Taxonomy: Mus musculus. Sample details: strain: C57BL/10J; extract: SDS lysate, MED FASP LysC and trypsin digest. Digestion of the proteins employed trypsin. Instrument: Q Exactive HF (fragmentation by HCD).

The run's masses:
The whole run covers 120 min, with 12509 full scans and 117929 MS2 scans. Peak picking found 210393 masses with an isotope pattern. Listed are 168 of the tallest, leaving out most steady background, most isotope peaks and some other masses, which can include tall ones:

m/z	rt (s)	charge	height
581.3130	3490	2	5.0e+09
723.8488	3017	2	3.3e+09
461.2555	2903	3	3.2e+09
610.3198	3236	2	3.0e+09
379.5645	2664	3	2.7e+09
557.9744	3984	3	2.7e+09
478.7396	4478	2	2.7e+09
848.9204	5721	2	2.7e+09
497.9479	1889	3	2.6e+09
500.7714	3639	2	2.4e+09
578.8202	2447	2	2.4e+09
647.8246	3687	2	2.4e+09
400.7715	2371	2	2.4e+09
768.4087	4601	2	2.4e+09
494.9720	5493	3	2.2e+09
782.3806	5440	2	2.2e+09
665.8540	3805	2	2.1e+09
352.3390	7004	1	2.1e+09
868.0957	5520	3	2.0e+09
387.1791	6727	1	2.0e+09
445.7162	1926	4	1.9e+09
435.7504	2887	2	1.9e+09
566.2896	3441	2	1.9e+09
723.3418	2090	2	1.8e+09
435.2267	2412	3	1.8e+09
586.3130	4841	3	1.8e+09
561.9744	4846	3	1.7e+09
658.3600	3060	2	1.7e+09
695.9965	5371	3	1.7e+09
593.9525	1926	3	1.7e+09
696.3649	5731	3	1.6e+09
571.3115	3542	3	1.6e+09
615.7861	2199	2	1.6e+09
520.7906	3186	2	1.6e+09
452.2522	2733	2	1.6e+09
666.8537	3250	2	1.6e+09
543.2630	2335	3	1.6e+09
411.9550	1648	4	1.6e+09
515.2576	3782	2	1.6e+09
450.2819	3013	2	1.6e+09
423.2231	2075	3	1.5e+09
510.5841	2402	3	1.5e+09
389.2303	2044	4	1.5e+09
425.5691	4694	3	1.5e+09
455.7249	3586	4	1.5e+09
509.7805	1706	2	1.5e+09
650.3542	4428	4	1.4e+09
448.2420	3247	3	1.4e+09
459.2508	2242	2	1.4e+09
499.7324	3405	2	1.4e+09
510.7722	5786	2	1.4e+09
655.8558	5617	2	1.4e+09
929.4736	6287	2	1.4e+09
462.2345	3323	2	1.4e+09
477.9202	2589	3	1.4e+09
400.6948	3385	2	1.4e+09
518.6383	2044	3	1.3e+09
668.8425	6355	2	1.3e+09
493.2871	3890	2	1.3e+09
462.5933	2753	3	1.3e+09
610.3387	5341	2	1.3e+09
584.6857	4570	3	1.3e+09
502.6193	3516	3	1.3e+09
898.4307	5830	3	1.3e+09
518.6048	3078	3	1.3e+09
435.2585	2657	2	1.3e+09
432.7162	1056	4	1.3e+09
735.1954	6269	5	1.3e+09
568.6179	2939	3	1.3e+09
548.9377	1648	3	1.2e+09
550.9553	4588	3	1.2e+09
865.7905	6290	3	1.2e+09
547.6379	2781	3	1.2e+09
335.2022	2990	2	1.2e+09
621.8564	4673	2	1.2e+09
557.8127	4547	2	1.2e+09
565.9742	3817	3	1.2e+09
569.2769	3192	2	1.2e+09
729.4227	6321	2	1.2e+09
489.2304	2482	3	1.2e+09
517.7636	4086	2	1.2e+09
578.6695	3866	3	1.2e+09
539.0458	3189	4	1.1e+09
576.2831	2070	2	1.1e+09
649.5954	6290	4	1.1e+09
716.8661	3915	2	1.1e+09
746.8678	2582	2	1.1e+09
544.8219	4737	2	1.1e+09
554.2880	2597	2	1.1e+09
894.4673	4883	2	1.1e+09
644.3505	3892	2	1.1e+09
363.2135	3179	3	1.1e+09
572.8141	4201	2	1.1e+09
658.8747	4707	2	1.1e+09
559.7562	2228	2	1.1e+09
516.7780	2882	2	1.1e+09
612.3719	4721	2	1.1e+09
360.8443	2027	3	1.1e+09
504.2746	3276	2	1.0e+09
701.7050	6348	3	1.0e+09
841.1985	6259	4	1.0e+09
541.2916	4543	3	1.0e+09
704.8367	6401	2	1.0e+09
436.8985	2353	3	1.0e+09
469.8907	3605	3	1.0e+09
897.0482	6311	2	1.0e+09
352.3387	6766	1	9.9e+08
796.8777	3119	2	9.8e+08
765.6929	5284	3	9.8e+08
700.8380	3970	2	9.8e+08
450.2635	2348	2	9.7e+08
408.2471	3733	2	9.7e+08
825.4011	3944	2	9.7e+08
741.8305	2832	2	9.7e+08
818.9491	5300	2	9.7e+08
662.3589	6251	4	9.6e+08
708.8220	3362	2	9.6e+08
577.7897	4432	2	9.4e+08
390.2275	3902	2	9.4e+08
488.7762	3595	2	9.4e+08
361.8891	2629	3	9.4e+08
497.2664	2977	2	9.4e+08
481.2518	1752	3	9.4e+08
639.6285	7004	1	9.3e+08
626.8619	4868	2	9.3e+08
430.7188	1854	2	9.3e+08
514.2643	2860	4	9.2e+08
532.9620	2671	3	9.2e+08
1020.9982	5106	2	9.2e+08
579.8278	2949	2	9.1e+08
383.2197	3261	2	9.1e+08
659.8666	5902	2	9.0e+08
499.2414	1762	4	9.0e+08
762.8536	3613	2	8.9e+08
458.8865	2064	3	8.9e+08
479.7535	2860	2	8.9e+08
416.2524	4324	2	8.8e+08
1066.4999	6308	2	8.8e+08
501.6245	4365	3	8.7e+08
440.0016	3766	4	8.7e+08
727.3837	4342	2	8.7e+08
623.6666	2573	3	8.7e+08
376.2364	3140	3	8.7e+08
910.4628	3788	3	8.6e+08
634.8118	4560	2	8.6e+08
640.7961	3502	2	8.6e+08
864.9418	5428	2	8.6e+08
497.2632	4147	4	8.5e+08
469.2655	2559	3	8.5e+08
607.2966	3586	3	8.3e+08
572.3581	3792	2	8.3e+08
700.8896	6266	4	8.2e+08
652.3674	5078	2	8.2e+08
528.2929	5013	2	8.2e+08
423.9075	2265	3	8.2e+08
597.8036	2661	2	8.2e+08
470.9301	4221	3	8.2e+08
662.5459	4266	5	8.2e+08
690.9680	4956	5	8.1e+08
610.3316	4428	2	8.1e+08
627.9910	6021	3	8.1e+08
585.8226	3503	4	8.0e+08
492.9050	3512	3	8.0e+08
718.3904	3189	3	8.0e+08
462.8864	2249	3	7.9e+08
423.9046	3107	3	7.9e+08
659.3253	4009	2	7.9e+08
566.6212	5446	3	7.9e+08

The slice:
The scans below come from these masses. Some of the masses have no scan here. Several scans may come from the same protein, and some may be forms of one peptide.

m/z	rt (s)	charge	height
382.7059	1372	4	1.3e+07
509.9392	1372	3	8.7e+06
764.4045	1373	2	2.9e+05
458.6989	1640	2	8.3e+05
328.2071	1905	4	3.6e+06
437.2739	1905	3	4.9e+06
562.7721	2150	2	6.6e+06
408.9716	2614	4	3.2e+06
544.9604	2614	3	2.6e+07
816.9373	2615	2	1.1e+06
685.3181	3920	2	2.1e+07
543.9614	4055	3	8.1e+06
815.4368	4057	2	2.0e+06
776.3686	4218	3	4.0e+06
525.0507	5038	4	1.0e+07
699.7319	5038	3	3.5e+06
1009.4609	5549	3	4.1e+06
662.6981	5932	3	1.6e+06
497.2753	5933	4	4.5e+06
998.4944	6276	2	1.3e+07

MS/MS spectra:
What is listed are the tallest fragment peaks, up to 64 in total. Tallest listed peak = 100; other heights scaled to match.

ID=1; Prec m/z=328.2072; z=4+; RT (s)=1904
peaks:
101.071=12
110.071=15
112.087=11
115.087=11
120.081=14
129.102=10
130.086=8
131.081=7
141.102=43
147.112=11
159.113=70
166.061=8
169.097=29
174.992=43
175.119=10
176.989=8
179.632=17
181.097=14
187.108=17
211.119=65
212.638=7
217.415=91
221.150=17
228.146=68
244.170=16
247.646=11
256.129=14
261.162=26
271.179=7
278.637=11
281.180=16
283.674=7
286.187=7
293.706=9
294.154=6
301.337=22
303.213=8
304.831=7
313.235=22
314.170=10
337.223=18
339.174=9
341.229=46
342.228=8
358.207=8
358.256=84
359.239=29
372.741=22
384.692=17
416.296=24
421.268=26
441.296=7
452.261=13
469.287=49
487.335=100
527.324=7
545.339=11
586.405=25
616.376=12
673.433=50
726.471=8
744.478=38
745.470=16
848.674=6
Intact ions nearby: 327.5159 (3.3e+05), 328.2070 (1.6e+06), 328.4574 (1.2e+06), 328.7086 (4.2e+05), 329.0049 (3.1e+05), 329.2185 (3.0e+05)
Candidate: ARLQPASVALRK, 99%
Fragment ions: 487.335: y4, 159.113: SV-CO internal, 228.146: b2, 211.119: b2-NH3, 673.433: y6, 469.287: b4, 341.229: b3, 141.102: PA-CO internal, 744.478: y7, 169.097: PA internal, 421.268: y8 2+, 586.405: y5, 416.296: y3, 372.741: y7 2+, 313.235: a3, 337.223: y6 2+, 187.108: SV internal, 281.180: y8 3+, 244.170: y4 2+, 256.129: PAS internal, 452.261: b4-NH3, 101.071: immonium Q, 147.112: y1, 112.087: immonium R-NH3, 129.102: y1-H2O, 293.706: y5 2+, 130.086: y1-NH3, 726.471: y7-H2O, 303.213: y2, 286.187: y2-NH3, 283.674: b5 2+, 441.296: a4

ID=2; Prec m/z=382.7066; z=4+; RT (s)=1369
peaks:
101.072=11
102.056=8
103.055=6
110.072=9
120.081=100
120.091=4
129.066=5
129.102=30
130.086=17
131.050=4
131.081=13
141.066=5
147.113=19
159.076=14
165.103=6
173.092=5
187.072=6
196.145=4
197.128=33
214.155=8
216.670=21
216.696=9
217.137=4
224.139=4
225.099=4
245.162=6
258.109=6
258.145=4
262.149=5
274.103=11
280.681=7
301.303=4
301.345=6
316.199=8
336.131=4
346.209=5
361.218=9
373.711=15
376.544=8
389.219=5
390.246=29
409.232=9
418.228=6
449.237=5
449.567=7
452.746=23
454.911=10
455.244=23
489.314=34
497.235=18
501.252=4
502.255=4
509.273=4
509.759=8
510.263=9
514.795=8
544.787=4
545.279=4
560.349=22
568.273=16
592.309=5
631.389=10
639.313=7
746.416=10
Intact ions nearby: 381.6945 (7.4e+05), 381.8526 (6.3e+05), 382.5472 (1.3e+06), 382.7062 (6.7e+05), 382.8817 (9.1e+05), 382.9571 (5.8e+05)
Candidate: FQSHIRVQGEAQK, 90%
Fragment ions: 120.081: immonium F, 129.102: y1-H2O, 147.113: y1, 130.086: y1-NH3, 101.072: immonium Q, 110.072: immonium H, 102.056: immonium E, 514.795: y9 2+, 418.228: y11 3+, 258.109: GEA internal, 346.209: y3, 389.219: y10 3+, 258.145: y2-NH3
Likely co-fragmented peptide: QLSADAAVSRK (3+, m/z 382.55): 390.246: y3, 489.314: y4, 560.349: y5, 631.389: y6, 746.416: y7

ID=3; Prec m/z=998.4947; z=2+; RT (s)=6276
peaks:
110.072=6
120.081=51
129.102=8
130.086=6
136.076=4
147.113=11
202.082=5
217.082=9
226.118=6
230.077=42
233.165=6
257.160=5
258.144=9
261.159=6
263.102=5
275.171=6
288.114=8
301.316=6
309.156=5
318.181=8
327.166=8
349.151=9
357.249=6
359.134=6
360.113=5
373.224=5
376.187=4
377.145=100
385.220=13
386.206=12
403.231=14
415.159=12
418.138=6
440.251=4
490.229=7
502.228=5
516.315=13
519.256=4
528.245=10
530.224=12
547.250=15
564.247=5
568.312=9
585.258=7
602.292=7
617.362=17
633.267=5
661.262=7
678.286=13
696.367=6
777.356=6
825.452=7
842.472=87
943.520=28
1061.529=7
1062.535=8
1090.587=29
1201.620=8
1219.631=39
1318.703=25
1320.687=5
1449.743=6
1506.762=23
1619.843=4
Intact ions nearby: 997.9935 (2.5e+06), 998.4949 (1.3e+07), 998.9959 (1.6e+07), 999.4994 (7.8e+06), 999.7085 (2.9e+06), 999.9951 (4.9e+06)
Candidate: NDFLGMVEFTPQTLQQK, 99%
Fragment ions: 377.145: b3, 842.472: y7, 120.081: immonium F, 230.077: b2, 1219.631: y10, 1090.587: y9, 943.520: y8, 1318.703: y11, 1506.762: y13, 617.362: y5, 547.250: b5, 403.231: y3, 678.286: b6, 516.315: y4, 385.220: y3-H2O, 386.206: y3-NH3, 530.224: b5-NH3, 147.113: y1, 349.151: a3, 568.312: PQTLQ internal, 258.144: y2-NH3, 129.102: y1-H2O, 1201.620: y10-H2O, 327.166: TPQ internal, 318.181: FLG internal, 825.452: y7-NH3, 490.229: b4, 661.262: b6-NH3, 233.165: FL-CO internal, 696.367: PQTLQQ internal, 1449.743: y12, 275.171: y2, 130.086: y1-NH3, 226.118: PQ internal, 359.134: b3-H2O, 261.159: FL internal, 777.356: b7, 202.082: a2, 263.102: DF internal, 309.156: TPQ-H2O internal, 257.160: y2-H2O, 376.187: DFL internal, 519.256: a5, 1619.843: y14, 440.251: PQTL internal

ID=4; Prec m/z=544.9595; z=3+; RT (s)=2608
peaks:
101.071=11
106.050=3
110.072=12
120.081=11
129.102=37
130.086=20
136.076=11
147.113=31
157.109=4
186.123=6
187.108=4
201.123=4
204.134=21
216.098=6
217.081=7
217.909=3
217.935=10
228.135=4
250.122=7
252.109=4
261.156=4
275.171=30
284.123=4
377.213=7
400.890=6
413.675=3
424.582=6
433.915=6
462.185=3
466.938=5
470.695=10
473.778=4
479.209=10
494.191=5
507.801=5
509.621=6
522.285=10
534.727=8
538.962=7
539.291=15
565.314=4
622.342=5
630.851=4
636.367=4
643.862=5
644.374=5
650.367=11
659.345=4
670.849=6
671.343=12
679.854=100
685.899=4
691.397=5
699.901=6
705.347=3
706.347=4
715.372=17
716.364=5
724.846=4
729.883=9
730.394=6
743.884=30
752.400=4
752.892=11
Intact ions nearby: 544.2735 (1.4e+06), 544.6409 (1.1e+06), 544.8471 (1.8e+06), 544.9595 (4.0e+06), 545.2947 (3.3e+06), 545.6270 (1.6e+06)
Candidate: RGALSSSLRDLSDAGK, 90%
Fragment ions: 679.854: b13 2+, 129.102: y1-H2O, 147.113: y1, 743.884: b15 2+, 275.171: y3, 204.134: y2, 130.086: y1-NH3, 715.372: b14 2+, 671.343: b13-NH3 2+, 522.285: b10 2+, 729.883: y15-H2O 2+, 538.962: precursor-H2O 3+, 670.849: b13-H2O 2+, 186.123: y2-H2O, 622.342: b12 2+, 659.345: b7, 187.108: y2-NH3, 201.123: LS internal, 705.347: y7

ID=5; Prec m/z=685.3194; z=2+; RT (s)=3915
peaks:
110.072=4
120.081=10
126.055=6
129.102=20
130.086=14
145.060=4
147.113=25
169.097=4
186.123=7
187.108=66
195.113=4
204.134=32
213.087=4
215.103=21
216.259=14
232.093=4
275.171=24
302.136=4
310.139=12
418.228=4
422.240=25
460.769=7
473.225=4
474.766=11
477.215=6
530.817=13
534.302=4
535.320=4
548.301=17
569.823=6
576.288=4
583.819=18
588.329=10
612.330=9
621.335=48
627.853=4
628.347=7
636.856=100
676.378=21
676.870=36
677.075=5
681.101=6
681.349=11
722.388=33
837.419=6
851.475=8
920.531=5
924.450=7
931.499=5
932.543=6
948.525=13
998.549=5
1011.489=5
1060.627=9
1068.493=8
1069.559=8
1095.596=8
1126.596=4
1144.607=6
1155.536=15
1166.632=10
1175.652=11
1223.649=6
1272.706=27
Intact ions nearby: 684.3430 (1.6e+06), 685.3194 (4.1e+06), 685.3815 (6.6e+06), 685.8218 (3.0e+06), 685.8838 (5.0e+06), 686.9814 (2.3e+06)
Candidate: DVSGSSDPYCLVK, 99%
Fragment ions: 187.108: a2, 722.388: y6, 147.113: y1, 215.103: b2, 129.102: y1-H2O, 1155.536: y11, 130.086: y1-NH3, 1068.493: y10, 924.450: y8, 477.215: PYCL internal, 837.419: y7, 1011.489: y9, 232.093: SGS internal, 576.288: PYCLV internal, 302.136: b3

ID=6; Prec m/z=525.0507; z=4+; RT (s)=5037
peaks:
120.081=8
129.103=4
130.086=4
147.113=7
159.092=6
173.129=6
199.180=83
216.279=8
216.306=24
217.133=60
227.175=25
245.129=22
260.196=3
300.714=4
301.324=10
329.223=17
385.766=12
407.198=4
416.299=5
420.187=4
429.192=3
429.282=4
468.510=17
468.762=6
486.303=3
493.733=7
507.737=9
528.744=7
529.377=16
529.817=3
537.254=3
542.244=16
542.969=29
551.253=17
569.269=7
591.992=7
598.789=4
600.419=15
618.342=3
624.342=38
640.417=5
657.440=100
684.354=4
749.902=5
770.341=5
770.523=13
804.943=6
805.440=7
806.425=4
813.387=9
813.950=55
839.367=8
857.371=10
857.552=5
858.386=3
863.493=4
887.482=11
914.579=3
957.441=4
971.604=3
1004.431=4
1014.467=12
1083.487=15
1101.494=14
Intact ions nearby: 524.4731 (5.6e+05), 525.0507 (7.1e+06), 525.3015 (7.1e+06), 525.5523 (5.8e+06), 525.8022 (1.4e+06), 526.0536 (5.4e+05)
Candidate: LLPFPRAEDSGGSLGALRLK, 99%
Fragment ions: 657.440: y6, 199.180: a2, 217.133: PF-CO internal, 813.950: y16 2+, 624.342: y18 3+, 542.969: y16 3+, 227.175: b2, 245.129: PF internal, 468.510: y18 4+, 329.223: y6 2+, 529.377: y4, 600.419: y5, 770.523: y7, 385.766: y7 2+, 887.482: y17 2+, 120.081: immonium F, 805.440: y16-NH3 2+, 147.113: y1, 569.269: PRAED internal, 591.992: y17 3+, 468.762: y18 4+ 13C, 804.943: y16-H2O 2+, 416.299: y3, 857.552: y8, 640.417: y6-NH3, 429.282: y8 2+, 130.086: y1-NH3, 300.714: y5 2+, 129.103: y1-H2O, 486.303: y10 2+, 260.196: y2, 529.817: y11 2+, 971.604: y10, 914.579: y9

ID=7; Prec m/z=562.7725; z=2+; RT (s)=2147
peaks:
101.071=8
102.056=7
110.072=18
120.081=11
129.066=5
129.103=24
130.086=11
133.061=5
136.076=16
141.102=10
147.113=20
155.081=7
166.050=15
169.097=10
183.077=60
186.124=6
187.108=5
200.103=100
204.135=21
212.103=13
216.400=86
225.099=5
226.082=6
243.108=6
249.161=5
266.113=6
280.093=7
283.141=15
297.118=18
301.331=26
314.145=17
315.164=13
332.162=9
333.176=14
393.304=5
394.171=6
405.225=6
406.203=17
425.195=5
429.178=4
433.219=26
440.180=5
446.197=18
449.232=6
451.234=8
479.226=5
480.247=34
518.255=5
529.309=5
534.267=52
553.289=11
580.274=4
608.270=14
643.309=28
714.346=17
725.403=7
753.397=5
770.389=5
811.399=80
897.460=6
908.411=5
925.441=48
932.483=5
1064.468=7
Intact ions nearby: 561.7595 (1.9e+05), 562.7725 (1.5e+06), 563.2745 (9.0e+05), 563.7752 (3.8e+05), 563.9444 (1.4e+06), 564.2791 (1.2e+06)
Candidate: AQNPAYFEGK, 99%
Fragment ions: 200.103: b2, 811.399: y7, 183.077: b2-NH3, 925.441: y8, 480.247: y4, 643.309: y5, 129.103: y1-H2O, 204.135: y2, 147.113: y1, 297.118: b3-NH3, 314.145: b3, 406.203: y7 2+, 714.346: y6, 136.076: immonium Y, 283.141: NPA internal, 608.270: PAYFE internal, 333.176: y3, 315.164: y3-H2O, 212.103: NP internal, 120.081: immonium F, 130.086: y1-NH3, 141.102: PA-CO internal, 169.097: PA internal, 332.162: PAY internal, 101.071: immonium Q, 102.056: immonium E, 186.124: y2-H2O, 243.108: QN internal, 394.171: b4-NH3, 908.411: y8-NH3, 479.226: PAYF internal, 440.180: YFE internal, 187.108: y2-NH3

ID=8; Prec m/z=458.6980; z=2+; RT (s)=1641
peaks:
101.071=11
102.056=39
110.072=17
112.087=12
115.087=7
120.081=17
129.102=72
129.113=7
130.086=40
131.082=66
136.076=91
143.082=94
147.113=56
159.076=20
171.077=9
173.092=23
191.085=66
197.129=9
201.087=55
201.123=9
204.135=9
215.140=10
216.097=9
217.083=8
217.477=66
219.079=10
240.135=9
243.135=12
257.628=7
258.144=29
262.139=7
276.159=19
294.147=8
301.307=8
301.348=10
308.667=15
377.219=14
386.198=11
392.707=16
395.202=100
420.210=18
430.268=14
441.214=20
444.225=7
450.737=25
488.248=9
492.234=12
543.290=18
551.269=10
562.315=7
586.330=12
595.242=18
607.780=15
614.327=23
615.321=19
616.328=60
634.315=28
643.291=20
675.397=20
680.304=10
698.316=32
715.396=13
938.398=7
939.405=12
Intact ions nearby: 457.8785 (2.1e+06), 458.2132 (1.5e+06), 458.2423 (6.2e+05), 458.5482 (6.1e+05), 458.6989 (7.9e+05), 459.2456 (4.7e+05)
Candidate: SMEQFM(ox)K, 95%
Fragment ions: 129.102: y1-H2O, 191.085: a2, 147.113: y1, 130.086: y1-NH3, 102.056: immonium E, 698.316: y5, 634.315: y5-CH4SO, 441.214: y3, 120.081: immonium F, 377.219: y3-CH4SO, 101.071: immonium Q, 219.079: b2, 680.304: y5-H2O, 294.147: y2

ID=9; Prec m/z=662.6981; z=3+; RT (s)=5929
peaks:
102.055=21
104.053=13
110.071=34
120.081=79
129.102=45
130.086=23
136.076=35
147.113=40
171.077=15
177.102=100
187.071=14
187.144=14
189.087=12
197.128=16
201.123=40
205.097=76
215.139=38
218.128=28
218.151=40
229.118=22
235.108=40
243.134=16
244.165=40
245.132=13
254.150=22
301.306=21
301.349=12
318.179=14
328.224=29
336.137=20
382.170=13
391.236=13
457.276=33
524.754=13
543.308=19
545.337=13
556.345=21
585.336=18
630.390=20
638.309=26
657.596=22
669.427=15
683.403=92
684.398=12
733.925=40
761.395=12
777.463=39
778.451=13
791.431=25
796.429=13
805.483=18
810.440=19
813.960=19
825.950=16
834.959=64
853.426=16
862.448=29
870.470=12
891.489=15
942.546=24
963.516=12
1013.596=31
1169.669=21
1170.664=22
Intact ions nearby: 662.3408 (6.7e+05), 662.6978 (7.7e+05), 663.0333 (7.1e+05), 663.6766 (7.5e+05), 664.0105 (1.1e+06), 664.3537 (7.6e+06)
Candidate: GFLSDTPVGVAHFILERK, 99%
Fragment ions: 177.102: a2, 683.403: y12 2+, 120.081: immonium F, 205.097: b2, 834.959: y15 2+, 129.102: y1-H2O, 201.123: LS internal, 733.925: y13 2+, 147.113: y1, 215.139: LE-CO internal, 110.071: immonium H, 1013.596: y8, 791.431: y14 2+, 942.546: y7, 130.086: y1-NH3, 254.150: PVG internal, 1170.664: y10 13C, 102.055: immonium E, 1169.669: y10, 805.483: y6, 585.336: y10 2+, 825.950: y15-H2O 2+, 197.128: PV internal, 243.134: LE internal, 891.489: y16 2+, 318.179: b3, 545.337: y4

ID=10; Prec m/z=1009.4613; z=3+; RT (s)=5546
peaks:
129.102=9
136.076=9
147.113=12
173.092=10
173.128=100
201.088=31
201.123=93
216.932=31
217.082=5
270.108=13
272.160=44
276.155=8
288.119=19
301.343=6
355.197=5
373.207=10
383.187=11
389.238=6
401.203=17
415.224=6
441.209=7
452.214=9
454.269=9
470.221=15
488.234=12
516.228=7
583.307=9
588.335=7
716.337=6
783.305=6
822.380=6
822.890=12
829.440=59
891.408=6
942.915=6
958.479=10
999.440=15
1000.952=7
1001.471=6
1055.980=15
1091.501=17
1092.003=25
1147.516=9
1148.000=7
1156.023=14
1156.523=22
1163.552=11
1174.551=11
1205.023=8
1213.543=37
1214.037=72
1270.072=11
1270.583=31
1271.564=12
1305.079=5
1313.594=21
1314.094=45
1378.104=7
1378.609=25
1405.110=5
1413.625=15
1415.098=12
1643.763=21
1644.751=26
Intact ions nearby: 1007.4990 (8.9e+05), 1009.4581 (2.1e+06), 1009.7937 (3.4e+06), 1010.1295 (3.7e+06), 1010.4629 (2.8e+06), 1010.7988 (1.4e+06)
Candidate: SLAESIDEALNCHPSGPMSEEPGSAQLEK, 99%
Fragment ions: 173.128: a2, 201.123: b2, 1214.037: y23 2+ 13C, 829.440: y8, 1314.094: y25 2+ 13C, 272.160: b3, 1213.543: y23 2+, 201.088: AE internal, 1270.583: y24 2+ 13C, 1092.003: y21 2+ 13C, 1156.523: y22 2+ 13C, 1313.594: y25 2+, 1643.763: y16, 288.119: AES internal, 401.203: b4, 1091.501: y21 2+, 1055.980: y20 2+, 999.440: y19 2+, 470.221: b5-H2O, 1413.625: y27 2+, 1156.023: y22 2+, 270.108: AES-H2O internal, 488.234: b5, 147.113: y1, 1270.072: y24 2+, 383.187: b4-H2O, 1174.551: y11, 958.479: y9, 173.092: AE-CO internal, 373.207: a4, 129.102: y1-H2O, 583.307: b6-H2O, 1147.516: y22-NH3 2+, 1205.023: y23-NH3 2+, 276.155: y2, 1148.000: b22 2+, 1378.104: y26 2+, 588.335: y5, 441.209: PGSAQ internal, 822.380: y16 2+, 389.238: y3, 415.224: y8 2+, 716.337: b7, 1305.079: y25-NH3 2+, 1405.110: y27-NH3 2+, 217.082: ES internal

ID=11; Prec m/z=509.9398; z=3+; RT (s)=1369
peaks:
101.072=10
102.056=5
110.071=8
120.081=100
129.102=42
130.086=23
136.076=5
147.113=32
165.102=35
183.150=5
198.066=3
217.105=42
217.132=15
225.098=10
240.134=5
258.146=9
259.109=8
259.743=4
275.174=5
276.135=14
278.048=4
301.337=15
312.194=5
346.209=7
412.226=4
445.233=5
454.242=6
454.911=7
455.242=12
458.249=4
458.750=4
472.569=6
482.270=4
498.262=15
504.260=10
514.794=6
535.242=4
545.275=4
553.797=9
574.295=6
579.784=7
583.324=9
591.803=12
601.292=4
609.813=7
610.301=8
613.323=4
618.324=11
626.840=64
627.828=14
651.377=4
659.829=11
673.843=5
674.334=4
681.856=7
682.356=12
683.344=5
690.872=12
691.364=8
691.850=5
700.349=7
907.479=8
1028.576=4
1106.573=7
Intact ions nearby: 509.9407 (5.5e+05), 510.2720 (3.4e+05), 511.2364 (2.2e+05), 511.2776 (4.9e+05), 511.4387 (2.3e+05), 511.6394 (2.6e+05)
The same neutral mass as scan 2, in a different charge state and at about the same time. Recurring here: that scan's y1, y3 and y9 2+.
Candidate: FQSHIRVQGEAQK, 99%
Fragment ions: 120.081: immonium F, 626.840: y11 2+, 129.102: y1-H2O, 147.113: y1, 130.086: y1-NH3, 276.135: b2, 690.872: y12 2+, 591.803: b10 2+, 682.356: b12-H2O 2+, 618.324: b11-H2O 2+, 101.072: immonium Q, 504.260: precursor-NH3 3+, 225.098: SH internal, 258.146: y2-NH3, 583.324: y10 2+, 691.364: b12 2+, 110.071: immonium H, 259.109: b2-NH3, 346.209: y3, 681.856: y12-H2O 2+, 514.794: y9 2+, 275.174: y2, 102.056: immonium E, 458.750: y8 2+ 13C, 458.249: y8 2+, 1028.576: y9

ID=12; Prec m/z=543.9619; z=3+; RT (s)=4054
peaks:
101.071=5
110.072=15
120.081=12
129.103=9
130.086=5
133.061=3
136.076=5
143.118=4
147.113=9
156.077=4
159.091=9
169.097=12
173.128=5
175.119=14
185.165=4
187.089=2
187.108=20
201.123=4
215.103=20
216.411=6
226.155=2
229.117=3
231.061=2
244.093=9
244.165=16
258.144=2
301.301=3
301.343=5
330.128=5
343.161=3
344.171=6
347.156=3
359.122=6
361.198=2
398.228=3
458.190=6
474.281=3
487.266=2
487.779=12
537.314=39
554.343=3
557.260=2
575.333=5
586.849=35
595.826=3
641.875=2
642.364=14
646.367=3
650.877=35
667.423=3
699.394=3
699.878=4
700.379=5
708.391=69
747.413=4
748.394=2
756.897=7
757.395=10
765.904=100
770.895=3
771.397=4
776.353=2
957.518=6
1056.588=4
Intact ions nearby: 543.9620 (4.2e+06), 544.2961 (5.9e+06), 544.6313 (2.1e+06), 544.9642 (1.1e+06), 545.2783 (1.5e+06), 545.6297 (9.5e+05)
Candidate: VDDQVVARTATIWR, 99%
Fragment ions: 765.904: y13 2+, 708.391: y12 2+, 537.314: y9 2+, 586.849: y10 2+, 650.877: y11 2+, 215.103: b2, 187.108: a2, 175.119: y1, 642.364: y11-NH3 2+, 487.779: y8 2+, 757.395: y13-NH3 2+, 244.093: DQ internal, 159.091: immonium W, 756.897: y13-H2O 2+, 344.171: y2-NH3, 957.518: y8-NH3, 458.190: b4, 359.122: DDQ internal, 330.128: b3, 101.071: immonium Q, 575.333: y4, 700.379: y12-NH3 2+ 13C, 747.413: y6, 1056.588: y9-NH3, 699.878: y12-NH3 2+, 646.367: y5, 474.281: y3, 343.161: DQV internal, 557.260: b5, 231.061: DD internal, 641.875: y11-H2O 2+, 361.198: y2

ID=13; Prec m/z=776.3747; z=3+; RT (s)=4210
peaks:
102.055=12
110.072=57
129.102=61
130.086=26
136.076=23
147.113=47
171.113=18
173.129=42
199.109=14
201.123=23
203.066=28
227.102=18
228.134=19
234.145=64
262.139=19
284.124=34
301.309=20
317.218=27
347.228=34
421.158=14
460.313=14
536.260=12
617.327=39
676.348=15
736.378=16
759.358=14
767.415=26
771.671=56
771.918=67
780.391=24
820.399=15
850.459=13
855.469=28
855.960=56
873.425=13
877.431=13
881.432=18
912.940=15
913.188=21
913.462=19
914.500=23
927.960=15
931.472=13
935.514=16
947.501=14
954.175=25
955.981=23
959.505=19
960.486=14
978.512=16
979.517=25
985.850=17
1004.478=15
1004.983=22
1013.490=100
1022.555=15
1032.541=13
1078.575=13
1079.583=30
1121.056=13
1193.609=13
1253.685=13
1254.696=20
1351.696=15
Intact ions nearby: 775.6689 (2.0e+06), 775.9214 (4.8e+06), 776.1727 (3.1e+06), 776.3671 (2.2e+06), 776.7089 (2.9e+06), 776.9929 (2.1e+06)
Candidate: DSVN(deam)GTLARSSLEDTYGAGDGLK, 65%; else another sequence or form, 35%
Fragment ions: 1013.490: y20 2+, 129.102: y1-H2O, 147.113: y1, 617.327: y7, 284.124: b3-H2O, 203.066: b2, 317.218: y3, 130.086: y1-NH3, 780.391: y8, 955.981: y19 2+, 136.076: immonium Y, 1004.983: y20-NH3 2+, 881.432: y9, 1004.478: y20-H2O 2+, 820.399: y16 2+, 759.358: b8, 536.260: b11-H2O 2+, 102.055: immonium E

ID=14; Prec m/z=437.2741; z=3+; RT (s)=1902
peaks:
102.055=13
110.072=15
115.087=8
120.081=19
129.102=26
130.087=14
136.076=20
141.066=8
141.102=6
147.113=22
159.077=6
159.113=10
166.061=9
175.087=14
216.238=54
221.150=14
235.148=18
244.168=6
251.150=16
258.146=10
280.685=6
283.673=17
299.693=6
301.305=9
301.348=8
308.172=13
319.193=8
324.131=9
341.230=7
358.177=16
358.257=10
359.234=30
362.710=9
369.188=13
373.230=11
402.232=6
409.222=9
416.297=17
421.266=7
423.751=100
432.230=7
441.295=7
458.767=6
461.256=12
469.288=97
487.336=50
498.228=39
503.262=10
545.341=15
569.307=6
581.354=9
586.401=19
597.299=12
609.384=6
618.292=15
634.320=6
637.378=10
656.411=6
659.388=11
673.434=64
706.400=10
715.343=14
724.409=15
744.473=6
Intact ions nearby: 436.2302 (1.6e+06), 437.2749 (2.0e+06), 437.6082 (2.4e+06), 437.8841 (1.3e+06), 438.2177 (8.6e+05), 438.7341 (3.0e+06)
The same neutral mass as scan 1, in a different charge state and at about the same time. The peaks in common include that scan's y1, y3, y4, y4 2+, y5, y6, y7 and y8 2+.
Candidate: ARLQPASVALRK, 99%
Fragment ions: 469.288: b4, 673.434: y6, 487.336: y4, 129.102: y1-H2O, 147.113: y1, 586.401: y5, 235.148: b4 2+, 283.673: b5 2+, 416.297: y3, 724.409: b7, 130.087: y1-NH3, 258.146: ASV internal, 706.400: b7-H2O, 637.378: b6, 362.710: b7 2+, 319.193: b6 2+, 421.266: y8 2+, 341.230: b3, 441.295: a4, 244.168: y4 2+, 609.384: a6, 656.411: y6-NH3, 744.473: y7
Likely co-fragmented peptide: RPDEVPDAGPMK (3+, m/z 437.88): 369.188: b3, 432.230: y4, 498.228: b4, 503.262: y5, 597.299: b5, 618.292: y6, 715.343: y7

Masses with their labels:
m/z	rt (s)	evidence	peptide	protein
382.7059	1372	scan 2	FQSHIRVQGEAQK	Iqsec2
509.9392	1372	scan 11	FQSHIRVQGEAQK	Iqsec2
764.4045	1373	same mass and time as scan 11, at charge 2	FQSHIRVQGEAQK	Iqsec2
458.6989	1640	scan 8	SMEQFM(ox)K	Rasal1
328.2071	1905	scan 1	ARLQPASVALRK	Iqsec2
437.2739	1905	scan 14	ARLQPASVALRK	Iqsec2
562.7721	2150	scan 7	AQNPAYFEGK	Iqsec2
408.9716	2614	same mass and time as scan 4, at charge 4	RGALSSSLRDLSDAGK	Iqsec2
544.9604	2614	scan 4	RGALSSSLRDLSDAGK	Iqsec2
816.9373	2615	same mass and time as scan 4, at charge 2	RGALSSSLRDLSDAGK	Iqsec2
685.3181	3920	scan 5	DVSGSSDPYCLVK	Rasal1
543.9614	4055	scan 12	VDDQVVARTATIWR	Rasal1
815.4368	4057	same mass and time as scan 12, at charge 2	VDDQVVARTATIWR	Rasal1
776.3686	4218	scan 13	DSVN(deam)GTLARSSLEDTYGAGDGLK (uncertain)	Iqsec2, if the peptide is right
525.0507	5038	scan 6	LLPFPRAEDSGGSLGALRLK	Rasal1
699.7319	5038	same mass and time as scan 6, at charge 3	LLPFPRAEDSGGSLGALRLK	Rasal1
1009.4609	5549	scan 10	SLAESIDEALNCHPSGPMSEEPGSAQLEK	Iqsec2
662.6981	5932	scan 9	GFLSDTPVGVAHFILERK	Iqsec2
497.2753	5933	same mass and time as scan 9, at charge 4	GFLSDTPVGVAHFILERK	Iqsec2
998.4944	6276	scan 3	NDFLGMVEFTPQTLQQK	Rasal1

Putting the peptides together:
- Scans 1, 2, 4, 7, 9, 10, 11 and 14: 6 peptides of IQ motif and SEC7 domain-containing protein 2 (Iqsec2, Q5DU25). These scans cover residues 286-297, 390-399, 460-488, 769-786, 830-842 and 1127-1142 of its 1478 residues. Scan 13 may belong here too.
- Scans 3, 5, 6, 8 and 12: 5 peptides of RasGAP-activating-like protein 1 (Rasal1, Q9Z268). These scans cover residues 21-47, 209-225, 233-252 and 349-355 of its 799 residues.